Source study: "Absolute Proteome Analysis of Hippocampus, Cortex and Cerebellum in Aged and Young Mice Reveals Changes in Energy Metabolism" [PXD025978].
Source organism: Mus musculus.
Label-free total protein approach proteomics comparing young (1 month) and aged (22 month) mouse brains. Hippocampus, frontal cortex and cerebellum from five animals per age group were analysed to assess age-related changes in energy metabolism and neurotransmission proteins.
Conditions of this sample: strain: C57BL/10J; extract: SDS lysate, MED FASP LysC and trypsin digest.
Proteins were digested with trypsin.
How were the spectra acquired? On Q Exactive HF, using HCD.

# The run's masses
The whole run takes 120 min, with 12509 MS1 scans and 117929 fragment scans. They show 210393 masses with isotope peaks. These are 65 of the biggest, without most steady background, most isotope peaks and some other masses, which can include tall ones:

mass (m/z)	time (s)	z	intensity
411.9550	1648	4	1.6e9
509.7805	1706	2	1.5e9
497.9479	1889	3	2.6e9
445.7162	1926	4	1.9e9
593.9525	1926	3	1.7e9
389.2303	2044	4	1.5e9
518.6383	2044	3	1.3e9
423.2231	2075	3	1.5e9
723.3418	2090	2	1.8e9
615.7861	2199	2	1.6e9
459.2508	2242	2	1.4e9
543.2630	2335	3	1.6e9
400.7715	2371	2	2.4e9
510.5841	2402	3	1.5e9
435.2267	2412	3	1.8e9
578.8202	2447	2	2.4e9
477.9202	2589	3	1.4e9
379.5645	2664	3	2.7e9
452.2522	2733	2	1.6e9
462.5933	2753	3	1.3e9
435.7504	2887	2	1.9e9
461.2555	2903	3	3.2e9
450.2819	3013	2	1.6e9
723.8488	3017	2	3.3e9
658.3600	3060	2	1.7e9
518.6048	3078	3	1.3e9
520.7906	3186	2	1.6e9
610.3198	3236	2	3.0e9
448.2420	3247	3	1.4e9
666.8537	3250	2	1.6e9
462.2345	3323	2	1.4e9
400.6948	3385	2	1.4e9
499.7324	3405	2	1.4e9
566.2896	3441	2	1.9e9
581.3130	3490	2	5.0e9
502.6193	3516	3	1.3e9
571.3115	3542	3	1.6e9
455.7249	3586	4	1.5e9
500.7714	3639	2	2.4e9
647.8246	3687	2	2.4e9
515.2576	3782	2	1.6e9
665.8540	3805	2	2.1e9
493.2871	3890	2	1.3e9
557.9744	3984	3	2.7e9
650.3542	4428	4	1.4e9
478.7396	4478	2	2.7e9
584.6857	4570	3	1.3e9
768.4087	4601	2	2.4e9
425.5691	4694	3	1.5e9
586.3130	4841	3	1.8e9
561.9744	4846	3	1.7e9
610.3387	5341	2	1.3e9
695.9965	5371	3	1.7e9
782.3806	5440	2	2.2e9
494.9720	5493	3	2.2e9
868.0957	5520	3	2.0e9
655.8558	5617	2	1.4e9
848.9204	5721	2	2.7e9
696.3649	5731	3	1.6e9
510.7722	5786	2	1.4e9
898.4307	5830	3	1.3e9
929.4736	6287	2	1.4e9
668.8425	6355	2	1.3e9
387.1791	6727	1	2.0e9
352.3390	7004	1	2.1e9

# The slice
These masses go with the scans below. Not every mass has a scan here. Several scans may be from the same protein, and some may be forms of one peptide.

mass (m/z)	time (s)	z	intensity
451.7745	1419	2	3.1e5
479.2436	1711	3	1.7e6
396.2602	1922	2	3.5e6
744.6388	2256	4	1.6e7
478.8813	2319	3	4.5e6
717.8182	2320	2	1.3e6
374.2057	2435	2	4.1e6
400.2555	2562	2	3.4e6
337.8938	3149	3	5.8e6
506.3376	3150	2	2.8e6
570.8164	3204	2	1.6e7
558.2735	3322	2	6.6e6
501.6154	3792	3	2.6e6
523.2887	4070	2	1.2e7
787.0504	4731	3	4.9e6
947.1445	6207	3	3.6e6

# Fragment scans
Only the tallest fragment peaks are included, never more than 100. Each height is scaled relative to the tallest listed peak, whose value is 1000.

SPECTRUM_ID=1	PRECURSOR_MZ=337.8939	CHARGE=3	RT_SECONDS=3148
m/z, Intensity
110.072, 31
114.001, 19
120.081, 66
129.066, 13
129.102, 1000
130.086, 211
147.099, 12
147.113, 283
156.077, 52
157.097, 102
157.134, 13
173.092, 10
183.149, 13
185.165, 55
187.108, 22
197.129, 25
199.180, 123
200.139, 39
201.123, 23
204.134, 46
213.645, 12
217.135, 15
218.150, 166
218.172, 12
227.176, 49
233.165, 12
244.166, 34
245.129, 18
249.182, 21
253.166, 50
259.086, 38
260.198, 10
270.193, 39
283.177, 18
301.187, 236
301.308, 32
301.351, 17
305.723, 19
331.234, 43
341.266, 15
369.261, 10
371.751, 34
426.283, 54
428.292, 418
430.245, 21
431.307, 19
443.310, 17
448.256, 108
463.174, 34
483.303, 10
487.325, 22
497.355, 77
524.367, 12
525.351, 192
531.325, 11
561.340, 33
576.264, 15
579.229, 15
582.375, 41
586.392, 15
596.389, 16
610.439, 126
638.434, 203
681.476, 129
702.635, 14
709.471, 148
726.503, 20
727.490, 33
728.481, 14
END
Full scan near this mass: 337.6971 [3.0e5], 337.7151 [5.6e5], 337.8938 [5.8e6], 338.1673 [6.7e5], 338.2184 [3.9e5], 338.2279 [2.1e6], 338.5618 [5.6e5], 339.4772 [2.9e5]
Proposed peptide: GVLRVGVLAK (firm)
Fragment annotation:
129.102 → a2
130.086 → y1-NH3
147.113 → y1
157.097 → b2
200.139 → y2-H2O
201.123 → y2-NH3
213.645 → b4++
218.150 → y2
244.166 → y5++
270.193 → internal LR
283.177 → b6-NH3++
331.234 → y3
369.261 → internal VLR
371.751 → y7++
426.283 → b4
428.292 → y8++
487.325 → y5
497.355 → a5
525.351 → b5
582.375 → b6
586.392 → y6

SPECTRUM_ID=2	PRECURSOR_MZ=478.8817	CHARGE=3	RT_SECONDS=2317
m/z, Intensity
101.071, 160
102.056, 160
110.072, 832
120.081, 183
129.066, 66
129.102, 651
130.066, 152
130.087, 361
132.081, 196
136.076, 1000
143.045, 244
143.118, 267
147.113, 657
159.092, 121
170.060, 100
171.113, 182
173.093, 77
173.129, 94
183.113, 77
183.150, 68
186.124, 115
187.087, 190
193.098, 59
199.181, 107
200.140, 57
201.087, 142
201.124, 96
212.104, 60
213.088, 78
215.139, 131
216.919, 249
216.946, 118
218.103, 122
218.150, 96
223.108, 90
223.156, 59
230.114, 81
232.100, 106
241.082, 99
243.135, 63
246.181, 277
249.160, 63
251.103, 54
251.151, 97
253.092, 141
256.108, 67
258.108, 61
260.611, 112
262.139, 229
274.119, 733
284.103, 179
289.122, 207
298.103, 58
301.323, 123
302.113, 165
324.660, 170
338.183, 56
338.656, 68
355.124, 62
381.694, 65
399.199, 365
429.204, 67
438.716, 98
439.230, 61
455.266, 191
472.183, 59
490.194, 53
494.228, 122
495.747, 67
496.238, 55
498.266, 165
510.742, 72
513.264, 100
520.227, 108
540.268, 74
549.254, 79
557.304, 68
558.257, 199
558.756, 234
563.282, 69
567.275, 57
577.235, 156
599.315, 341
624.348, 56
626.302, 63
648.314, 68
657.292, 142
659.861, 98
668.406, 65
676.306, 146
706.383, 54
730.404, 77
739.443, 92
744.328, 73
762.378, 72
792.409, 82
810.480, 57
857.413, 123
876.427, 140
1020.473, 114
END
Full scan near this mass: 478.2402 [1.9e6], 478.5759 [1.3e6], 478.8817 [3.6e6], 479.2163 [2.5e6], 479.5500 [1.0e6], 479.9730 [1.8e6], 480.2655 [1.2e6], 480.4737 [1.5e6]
Proposed peptide: DWQEGGYTVHDK (firm)
Fragment annotation:
101.071 → Imm-Q
102.056 → Imm-E
110.072 → Imm-H
129.102 → y1-H2O
130.087 → y1-NH3
136.076 → Imm-Y
147.113 → y1
159.092 → Imm-W
173.129 → internal TV-CO
183.113 → internal TV-H2O
201.124 → internal TV
230.114 → internal QE-CO
253.092 → internal HD
258.108 → internal QE
262.139 → y2
274.119 → a2
284.103 → b2-H2O
302.113 → b2
338.183 → internal TVH
381.694 → y6++
399.199 → y3
438.716 → y8++
494.228 → y9-H2O++
498.266 → y4
558.257 → y10-H2O++
558.756 → y10-NH3++
567.275 → y10++
599.315 → y5
762.378 → y6
876.427 → y8

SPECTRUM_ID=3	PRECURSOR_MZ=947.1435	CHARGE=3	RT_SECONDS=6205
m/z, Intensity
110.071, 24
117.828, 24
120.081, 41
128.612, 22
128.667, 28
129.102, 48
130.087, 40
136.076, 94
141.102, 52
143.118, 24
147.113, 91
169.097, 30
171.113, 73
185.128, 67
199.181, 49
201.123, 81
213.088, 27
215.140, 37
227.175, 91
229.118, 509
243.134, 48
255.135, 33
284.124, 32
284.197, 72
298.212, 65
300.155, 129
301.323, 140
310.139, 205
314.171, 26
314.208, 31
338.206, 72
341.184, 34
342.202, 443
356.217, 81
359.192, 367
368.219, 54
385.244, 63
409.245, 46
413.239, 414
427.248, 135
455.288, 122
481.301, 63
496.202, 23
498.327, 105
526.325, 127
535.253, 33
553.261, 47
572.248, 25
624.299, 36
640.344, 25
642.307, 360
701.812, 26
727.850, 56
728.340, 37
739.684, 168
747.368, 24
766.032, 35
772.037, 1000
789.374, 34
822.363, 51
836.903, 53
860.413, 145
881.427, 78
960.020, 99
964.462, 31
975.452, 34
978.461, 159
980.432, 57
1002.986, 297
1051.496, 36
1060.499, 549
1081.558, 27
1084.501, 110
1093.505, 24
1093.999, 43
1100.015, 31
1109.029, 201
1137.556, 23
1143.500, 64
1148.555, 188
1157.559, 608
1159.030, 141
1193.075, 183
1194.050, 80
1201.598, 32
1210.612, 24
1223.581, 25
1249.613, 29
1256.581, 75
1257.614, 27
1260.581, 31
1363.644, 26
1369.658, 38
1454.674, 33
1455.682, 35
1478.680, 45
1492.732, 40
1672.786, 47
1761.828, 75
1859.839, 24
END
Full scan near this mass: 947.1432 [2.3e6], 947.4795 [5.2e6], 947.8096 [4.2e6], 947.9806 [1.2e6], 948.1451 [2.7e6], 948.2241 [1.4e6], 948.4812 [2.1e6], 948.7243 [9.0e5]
Proposed peptide: VEILAPPN[Deamidated]GSVPGDRITFDAFPGEPDK (firm)
Fragment annotation:
120.081 → Imm-F
129.102 → y1-H2O
130.087 → y1-NH3
141.102 → internal AP-CO
147.113 → y1
169.097 → internal AP
185.128 → internal LA
199.181 → internal IL-CO
201.123 → a2
213.088 → internal PN[Deamidated]
215.140 → internal IT
227.175 → internal IL
229.118 → b2
243.134 → internal EI
284.124 → internal PGE
298.212 → internal ILA
310.139 → internal PPN[Deamidated]
314.208 → a3
338.206 → internal EIL-H2O
341.184 → y3-H2O
342.202 → b3
356.217 → internal EIL
359.192 → y3
455.288 → b4
496.202 → internal PGEPD
498.327 → a5
526.325 → b5
553.261 → internal PPN[Deamidated]GSV
624.299 → y6-H2O
640.344 → internal PGDRIT
642.307 → y6
789.374 → y7
860.413 → y8
881.427 → y16++
975.452 → y9
1002.986 → y19++
1051.496 → y20-H2O++
1060.499 → y20++
1100.015 → y21-H2O++
1109.029 → y21++
1148.555 → y22-H2O++
1157.559 → y22++
1193.075 → y23++
1249.613 → y24++
1492.732 → y13
1761.828 → y16

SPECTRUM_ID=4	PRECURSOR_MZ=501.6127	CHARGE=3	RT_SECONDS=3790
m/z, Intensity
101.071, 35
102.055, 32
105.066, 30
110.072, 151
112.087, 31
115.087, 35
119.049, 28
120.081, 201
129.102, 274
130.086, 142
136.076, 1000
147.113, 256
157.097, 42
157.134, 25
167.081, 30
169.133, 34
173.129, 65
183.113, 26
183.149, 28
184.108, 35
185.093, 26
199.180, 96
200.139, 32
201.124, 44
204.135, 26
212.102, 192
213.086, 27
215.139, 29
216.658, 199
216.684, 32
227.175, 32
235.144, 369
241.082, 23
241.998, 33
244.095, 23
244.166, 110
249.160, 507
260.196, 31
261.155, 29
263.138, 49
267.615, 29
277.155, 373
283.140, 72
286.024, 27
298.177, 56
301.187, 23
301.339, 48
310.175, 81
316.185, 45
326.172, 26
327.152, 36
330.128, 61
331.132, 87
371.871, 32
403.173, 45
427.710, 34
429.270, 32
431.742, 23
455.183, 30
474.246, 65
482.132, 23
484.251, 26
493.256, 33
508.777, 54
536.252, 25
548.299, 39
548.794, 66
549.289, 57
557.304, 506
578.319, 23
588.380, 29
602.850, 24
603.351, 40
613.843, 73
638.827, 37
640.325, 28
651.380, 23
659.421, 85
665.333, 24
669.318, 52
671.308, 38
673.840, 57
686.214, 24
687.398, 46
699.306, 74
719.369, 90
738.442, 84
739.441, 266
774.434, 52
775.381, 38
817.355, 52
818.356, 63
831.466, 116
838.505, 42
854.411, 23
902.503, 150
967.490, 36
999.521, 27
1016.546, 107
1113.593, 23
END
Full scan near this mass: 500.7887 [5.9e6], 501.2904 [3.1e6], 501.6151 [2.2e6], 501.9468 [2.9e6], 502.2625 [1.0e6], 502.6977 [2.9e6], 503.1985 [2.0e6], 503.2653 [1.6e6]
Proposed peptide: YLIPNAGDATRAIK (good)
Fragment annotation:
112.087 → Imm-R-NH3
129.102 → y1-H2O
130.086 → y1-NH3
136.076 → Imm-Y
147.113 → y1
184.108 → internal PN-CO
199.180 → internal LI-CO
212.102 → internal PN
227.175 → internal LI
249.160 → a2
260.196 → y2
277.155 → b2
283.140 → internal PNA
371.871 → y11+++
508.777 → y10++
548.299 → y11-H2O++
548.794 → y11-NH3++
557.304 → y11++
588.380 → y5
613.843 → y12++
659.421 → y6
831.466 → y8
902.503 → y9
999.521 → y10-NH3
1016.546 → y10
1113.593 → y11

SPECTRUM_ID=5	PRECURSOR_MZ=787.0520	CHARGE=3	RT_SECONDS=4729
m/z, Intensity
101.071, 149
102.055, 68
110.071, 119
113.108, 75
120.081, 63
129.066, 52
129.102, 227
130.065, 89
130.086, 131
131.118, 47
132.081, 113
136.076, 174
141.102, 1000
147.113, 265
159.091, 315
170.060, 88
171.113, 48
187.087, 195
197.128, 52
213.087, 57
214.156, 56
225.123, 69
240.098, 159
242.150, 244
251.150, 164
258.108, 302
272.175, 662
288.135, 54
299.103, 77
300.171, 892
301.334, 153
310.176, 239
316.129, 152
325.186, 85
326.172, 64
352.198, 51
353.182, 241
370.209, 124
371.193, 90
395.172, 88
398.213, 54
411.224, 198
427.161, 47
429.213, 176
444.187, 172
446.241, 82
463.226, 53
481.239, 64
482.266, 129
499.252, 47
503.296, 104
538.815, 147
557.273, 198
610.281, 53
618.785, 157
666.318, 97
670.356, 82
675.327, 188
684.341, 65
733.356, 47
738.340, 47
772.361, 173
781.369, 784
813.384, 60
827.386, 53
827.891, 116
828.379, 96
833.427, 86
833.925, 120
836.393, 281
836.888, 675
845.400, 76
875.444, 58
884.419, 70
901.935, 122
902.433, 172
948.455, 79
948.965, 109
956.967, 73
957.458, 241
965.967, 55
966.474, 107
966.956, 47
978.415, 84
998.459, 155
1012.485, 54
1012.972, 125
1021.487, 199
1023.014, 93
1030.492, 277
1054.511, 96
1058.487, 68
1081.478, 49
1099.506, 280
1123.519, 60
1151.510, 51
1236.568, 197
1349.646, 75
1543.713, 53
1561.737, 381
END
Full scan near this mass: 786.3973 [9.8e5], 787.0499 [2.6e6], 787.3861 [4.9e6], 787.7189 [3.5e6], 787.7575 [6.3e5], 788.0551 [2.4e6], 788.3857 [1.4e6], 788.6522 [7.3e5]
Proposed peptide: IWEQIQPDLHTNAECVATYK (firm)
Fragment annotation:
101.071 → Imm-Q
102.055 → Imm-E
110.071 → Imm-H
129.102 → y1-H2O
130.086 → y1-NH3
136.076 → Imm-Y
147.113 → y1
159.091 → Imm-W
171.113 → internal VA
213.087 → internal PD
214.156 → internal QI-CO
240.098 → internal EQ-H2O
242.150 → internal QI
251.150 → internal LH
258.108 → internal EQ
272.175 → a2
288.135 → internal WE-CO
300.171 → b2
310.176 → y2
316.129 → internal WE
326.172 → internal PDL
352.198 → internal LHT
353.182 → internal EQI-H2O
370.209 → internal QIQ
371.193 → internal EQI
411.224 → y3
429.213 → b3
444.187 → internal WEQ
482.266 → y4
499.252 → internal EQIQ
557.273 → b4
610.281 → y11-NH3++
618.785 → y11++
670.356 → b5
675.327 → y12++
684.341 → y6
772.361 → y14-H2O++
781.369 → y14++
813.384 → y7
836.393 → y15-H2O++
836.888 → y15-NH3++
845.400 → y15++
884.419 → y8
901.935 → y16++
902.433 → y16++ isotope
956.967 → y17-H2O++
957.458 → y17-NH3++
965.967 → y17++
966.474 → y17++ isotope
998.459 → y9
1021.487 → y18-H2O++
1030.492 → y18++
1099.506 → y10
1123.519 → y19++
1236.568 → y11
1349.646 → y12
1543.713 → y14-H2O
1561.737 → y14

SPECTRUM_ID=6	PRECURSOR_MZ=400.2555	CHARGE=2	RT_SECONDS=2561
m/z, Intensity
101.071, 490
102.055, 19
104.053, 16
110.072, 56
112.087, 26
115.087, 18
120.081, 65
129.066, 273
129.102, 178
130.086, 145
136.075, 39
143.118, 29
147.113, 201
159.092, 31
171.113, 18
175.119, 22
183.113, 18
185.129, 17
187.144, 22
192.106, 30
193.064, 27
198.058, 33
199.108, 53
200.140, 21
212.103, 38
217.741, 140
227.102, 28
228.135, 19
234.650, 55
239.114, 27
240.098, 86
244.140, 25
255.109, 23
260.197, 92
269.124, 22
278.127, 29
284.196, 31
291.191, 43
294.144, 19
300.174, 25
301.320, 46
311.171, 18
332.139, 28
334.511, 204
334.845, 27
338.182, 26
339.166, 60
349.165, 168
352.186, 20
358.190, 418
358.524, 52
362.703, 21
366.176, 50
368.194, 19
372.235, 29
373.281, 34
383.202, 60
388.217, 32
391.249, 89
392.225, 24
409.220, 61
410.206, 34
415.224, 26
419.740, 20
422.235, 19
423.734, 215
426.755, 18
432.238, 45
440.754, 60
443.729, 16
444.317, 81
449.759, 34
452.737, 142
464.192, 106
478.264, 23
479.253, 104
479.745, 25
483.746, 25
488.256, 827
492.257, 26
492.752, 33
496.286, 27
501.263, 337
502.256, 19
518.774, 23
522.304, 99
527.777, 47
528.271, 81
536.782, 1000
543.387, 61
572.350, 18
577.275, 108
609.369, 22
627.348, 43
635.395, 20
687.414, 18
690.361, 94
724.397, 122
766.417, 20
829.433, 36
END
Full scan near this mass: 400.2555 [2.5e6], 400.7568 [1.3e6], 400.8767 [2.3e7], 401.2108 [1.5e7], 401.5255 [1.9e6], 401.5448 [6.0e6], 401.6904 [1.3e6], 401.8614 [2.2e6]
Proposed peptide: QQVALLK (good)
Fragment annotation:
101.071 → a1
129.102 → y1-H2O
130.086 → y1-NH3
147.113 → y1
239.114 → b2-H2O
240.098 → b2-NH3
260.197 → y2
338.182 → b3-H2O
339.166 → b3-NH3
373.281 → y3
391.249 → precursor-H2O++
409.220 → b4-H2O
410.206 → b4-NH3
444.317 → y4
522.304 → b5-H2O
543.387 → y5

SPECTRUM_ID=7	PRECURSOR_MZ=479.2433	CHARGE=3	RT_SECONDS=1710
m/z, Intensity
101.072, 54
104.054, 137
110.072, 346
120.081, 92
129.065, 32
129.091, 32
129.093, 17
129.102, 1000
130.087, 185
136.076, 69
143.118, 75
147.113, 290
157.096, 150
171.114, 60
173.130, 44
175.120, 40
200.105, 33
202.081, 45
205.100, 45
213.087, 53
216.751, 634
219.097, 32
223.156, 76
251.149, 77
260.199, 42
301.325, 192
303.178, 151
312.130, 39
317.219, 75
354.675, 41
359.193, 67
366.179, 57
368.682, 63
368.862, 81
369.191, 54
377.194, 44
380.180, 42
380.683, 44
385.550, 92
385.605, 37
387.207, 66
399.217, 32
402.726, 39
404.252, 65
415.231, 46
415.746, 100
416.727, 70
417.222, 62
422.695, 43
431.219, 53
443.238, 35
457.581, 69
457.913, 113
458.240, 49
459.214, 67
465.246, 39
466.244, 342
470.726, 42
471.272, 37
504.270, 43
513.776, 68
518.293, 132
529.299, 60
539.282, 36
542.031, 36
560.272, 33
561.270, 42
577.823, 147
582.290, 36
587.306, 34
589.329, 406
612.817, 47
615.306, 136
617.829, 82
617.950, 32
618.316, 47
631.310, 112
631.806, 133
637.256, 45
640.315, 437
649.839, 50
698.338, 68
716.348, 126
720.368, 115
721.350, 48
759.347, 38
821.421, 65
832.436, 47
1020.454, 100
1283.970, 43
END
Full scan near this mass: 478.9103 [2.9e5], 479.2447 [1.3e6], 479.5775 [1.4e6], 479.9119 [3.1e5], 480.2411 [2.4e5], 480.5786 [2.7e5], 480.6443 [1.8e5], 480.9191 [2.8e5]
Proposed peptide: GVCRAQTMANSGIK (firm)
Fragment annotation:
101.072 → Imm-Q
104.054 → Imm-M
129.102 → a2
130.087 → y1-NH3
143.118 → internal GI-CO
147.113 → y1
157.096 → b2
171.114 → internal GI
200.105 → internal AQ
202.081 → internal NS
260.199 → y2
317.219 → y3
404.252 → y4
459.214 → internal CRAQ
466.244 → y9-H2O++
518.293 → y5
587.306 → a6
589.329 → y6
615.306 → b6
631.310 → y12-H2O++
631.806 → y12-NH3++
640.315 → y12++
698.338 → b7-H2O
716.348 → b7
720.368 → y7
821.421 → y8

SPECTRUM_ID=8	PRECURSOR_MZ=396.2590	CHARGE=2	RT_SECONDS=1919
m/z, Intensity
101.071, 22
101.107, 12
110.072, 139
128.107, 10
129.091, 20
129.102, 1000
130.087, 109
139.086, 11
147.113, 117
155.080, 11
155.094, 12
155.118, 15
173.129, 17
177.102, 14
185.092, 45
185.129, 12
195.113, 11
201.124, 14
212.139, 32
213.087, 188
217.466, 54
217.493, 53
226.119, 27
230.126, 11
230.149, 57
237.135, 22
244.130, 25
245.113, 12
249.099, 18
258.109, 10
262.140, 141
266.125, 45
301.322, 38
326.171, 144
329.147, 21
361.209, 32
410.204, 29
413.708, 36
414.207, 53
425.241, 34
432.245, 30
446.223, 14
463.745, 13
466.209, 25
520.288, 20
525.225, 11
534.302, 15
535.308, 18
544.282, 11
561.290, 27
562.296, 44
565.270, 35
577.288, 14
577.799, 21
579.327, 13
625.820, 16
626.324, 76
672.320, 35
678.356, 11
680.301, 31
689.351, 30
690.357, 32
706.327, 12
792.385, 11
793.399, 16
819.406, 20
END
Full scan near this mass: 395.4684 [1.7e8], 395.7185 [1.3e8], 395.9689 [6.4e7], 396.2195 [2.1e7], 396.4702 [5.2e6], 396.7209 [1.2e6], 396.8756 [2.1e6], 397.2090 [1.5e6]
Proposed peptide: unidentified

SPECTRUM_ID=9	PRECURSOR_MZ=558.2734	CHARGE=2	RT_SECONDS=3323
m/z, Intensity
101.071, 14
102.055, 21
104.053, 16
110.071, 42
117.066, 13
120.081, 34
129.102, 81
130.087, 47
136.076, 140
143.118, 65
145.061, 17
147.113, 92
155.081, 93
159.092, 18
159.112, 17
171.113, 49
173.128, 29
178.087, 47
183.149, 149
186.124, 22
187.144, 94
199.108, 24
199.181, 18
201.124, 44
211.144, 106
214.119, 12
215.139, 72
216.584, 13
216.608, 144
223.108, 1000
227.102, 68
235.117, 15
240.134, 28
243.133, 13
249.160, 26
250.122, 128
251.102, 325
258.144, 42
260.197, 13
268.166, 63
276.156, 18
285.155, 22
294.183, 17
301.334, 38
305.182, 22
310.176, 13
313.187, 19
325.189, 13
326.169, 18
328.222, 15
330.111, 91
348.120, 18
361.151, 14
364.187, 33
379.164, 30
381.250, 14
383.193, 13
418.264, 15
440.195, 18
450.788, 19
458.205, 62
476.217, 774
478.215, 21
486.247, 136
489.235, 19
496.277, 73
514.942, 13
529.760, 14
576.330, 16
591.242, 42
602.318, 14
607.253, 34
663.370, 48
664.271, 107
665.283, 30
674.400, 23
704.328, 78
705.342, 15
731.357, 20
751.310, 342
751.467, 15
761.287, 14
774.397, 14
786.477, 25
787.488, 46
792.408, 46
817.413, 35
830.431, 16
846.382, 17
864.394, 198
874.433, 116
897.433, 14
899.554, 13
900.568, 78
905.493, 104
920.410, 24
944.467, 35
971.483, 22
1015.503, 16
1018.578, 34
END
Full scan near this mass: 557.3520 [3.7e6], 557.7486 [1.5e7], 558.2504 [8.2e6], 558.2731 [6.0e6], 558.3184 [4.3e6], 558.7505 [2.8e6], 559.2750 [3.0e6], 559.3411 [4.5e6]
Proposed peptide: GSPGLLDPCEK (firm)
Fragment annotation:
102.055 → Imm-E
117.066 → a2
129.102 → y1-H2O
130.087 → y1-NH3
145.061 → b2
147.113 → y1
214.119 → a3
258.144 → y2-H2O
268.166 → internal PGL
276.156 → y2
326.169 → internal LDP
330.111 → internal PCE
361.151 → y3-H2O
379.164 → y3
381.250 → internal PGLL
458.205 → y4-H2O
476.217 → y4
486.247 → y9++
496.277 → internal PGLLD
529.760 → y10++
591.242 → y5
704.328 → y6
817.413 → y7
874.433 → y8
971.483 → y9

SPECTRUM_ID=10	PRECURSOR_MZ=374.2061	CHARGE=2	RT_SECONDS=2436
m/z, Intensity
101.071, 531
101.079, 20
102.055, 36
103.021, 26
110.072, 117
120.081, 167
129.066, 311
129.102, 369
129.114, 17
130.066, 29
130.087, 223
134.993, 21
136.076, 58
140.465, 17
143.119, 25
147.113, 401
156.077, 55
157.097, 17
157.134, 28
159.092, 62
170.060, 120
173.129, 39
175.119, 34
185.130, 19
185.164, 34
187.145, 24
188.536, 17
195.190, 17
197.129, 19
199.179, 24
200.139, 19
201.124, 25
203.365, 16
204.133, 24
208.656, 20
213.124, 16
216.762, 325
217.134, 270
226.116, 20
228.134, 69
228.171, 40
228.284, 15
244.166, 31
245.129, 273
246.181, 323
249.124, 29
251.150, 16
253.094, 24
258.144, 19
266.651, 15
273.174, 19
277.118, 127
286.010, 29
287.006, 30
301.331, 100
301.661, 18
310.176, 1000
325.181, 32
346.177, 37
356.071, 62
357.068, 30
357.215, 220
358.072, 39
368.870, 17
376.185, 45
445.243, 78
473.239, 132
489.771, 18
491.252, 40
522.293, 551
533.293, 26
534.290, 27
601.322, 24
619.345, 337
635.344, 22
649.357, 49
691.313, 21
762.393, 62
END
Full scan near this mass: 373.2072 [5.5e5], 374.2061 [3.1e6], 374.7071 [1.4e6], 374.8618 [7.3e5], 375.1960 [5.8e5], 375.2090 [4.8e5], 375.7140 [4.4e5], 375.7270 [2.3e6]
Proposed peptide: GAPFEVK (speculative)
Fragment annotation:
101.071 → a2
102.055 → Imm-E
120.081 → Imm-F
129.066 → b2
129.102 → y1-H2O
130.087 → y1-NH3
147.113 → y1
217.134 → internal PF-CO
226.116 → b3
228.171 → y2-H2O
245.129 → internal PF
246.181 → y2
249.124 → internal FE-CO
277.118 → internal FE
301.661 → y5-NH3++
310.176 → y5++
357.215 → y3-H2O
376.185 → internal FEV
473.239 → internal PFEV
522.293 → y4
619.345 → y5

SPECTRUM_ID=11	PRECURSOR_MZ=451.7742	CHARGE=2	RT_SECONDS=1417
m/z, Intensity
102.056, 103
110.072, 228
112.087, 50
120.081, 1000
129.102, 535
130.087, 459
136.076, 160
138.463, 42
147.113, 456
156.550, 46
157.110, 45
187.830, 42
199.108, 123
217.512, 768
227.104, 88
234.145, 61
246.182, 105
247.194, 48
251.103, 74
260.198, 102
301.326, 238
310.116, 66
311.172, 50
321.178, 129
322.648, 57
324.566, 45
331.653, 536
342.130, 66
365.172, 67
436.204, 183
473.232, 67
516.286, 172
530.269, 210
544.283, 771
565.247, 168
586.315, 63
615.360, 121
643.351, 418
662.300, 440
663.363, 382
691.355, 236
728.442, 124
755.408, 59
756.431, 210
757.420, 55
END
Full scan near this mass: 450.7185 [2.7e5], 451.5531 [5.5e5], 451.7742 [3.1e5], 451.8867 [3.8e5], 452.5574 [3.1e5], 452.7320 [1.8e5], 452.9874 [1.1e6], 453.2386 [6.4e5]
Proposed peptide: none found

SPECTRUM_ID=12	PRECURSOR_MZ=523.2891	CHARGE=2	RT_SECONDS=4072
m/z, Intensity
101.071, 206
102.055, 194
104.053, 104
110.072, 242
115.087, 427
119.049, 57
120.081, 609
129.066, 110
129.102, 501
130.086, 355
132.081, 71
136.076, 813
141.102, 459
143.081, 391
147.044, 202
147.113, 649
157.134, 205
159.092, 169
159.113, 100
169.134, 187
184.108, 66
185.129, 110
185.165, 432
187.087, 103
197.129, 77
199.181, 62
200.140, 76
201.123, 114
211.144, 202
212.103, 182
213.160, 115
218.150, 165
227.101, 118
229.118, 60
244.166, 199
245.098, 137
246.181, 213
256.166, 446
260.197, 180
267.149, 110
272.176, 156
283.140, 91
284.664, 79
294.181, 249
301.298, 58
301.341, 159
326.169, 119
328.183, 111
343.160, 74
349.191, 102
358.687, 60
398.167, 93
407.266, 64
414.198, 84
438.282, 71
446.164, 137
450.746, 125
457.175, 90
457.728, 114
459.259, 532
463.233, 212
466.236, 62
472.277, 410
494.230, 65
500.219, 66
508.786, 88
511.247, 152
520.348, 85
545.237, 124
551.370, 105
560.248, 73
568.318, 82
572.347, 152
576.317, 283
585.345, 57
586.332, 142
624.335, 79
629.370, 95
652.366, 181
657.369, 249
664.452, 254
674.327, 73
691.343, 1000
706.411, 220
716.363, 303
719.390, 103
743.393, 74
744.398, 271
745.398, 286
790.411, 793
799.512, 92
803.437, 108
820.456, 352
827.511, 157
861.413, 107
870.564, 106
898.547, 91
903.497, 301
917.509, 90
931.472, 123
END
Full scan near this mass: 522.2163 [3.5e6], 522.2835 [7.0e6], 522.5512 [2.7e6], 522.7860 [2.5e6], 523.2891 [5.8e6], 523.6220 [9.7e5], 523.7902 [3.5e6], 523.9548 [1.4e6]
Proposed peptide: AALVDINCVK (firm)
Fragment annotation:
115.087 → a2
129.102 → y1-H2O
130.086 → y1-NH3
143.081 → b2
147.113 → y1
246.181 → y2
256.166 → b3
343.160 → internal DIN
349.191 → y3
463.233 → y4
576.317 → y5
691.343 → y6
790.411 → y7
903.497 → y8
Further peaks fit a co-eluting peptide: SRLQTAPVPM[Oxidation]PDLK (3+), giving y2 260.197, y4 472.277, b5 586.332, b6 657.369, y6 716.363

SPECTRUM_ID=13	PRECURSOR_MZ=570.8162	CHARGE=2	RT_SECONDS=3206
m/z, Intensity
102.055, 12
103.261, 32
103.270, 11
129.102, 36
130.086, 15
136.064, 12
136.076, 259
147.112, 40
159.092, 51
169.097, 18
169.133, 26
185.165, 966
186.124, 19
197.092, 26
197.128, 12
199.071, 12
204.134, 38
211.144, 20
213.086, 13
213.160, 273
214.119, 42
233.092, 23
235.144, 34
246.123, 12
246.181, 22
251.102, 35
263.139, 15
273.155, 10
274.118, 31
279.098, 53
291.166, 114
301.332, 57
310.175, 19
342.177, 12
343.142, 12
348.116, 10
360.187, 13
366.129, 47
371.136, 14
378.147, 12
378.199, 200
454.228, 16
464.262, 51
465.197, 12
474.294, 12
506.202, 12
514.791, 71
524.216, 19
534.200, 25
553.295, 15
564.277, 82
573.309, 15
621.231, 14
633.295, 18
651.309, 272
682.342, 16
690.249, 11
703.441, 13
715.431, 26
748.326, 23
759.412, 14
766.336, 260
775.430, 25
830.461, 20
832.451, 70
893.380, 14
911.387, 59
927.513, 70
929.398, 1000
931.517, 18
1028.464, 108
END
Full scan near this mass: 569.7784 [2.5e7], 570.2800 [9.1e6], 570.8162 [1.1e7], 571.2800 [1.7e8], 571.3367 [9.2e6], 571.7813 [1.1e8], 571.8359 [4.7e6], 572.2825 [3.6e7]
Proposed peptide: VNPDLQVEVK (good)
Fragment annotation:
102.055 → Imm-E
129.102 → y1-H2O
130.086 → y1-NH3
147.112 → y1
186.124 → a2
197.092 → b2-NH3
214.119 → b2
246.181 → y2
464.262 → y8++
474.294 → y4
715.431 → y6
830.461 → y7
927.513 → y8

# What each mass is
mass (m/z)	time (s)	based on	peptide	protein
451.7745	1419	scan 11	not assigned	-
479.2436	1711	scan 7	GVCRAQTMANSGIK	Aimp1
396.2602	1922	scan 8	not assigned	-
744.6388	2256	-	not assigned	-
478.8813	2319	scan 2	DWQEGGYTVHDK	Acsl4
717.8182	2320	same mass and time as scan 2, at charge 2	DWQEGGYTVHDK	Acsl4
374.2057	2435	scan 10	GAPFEVK (only a guess)	Aimp1, if the peptide is right
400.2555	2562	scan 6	QQVALLK	Aimp1
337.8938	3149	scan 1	GVLRVGVLAK	Zfr
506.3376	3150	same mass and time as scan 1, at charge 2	GVLRVGVLAK	Zfr
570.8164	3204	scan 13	VNPDLQVEVK	Zfr
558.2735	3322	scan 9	GSPGLLDPCEK	Zfr
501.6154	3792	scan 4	YLIPNAGDATRAIK	Tbc1d23
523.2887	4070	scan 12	AALVDINCVK	Acsl4
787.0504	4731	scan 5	IWEQIQPDLHTNAECVATYK	Aimp1
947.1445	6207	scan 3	VEILAPPN[Deamidated]GSVPGDRITFDAFPGEPDK	Aimp1

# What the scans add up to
- Scans 1, 9 and 13: 3 peptides of Zinc finger RNA-binding protein (Zfr, O88532). These scans cover residues 614-623, 787-796 and 983-993 of its 1074 residues.
- Scans 2 and 12: 2 peptides of Long-chain-fatty-acid--CoA ligase 4 (Acsl4, Q9QUJ7). These scans cover residues 214-223 and 501-512 of its 711 residues.
- Scans 3, 5, 6 and 7: 4 peptides of Aminoacyl tRNA synthase complex-interacting multifunctional protein 1 (Aimp1, P31230). These scans cover residues 27-33, 234-260, 268-287 and 297-310 of its 310 residues. Scan 10 may belong here too.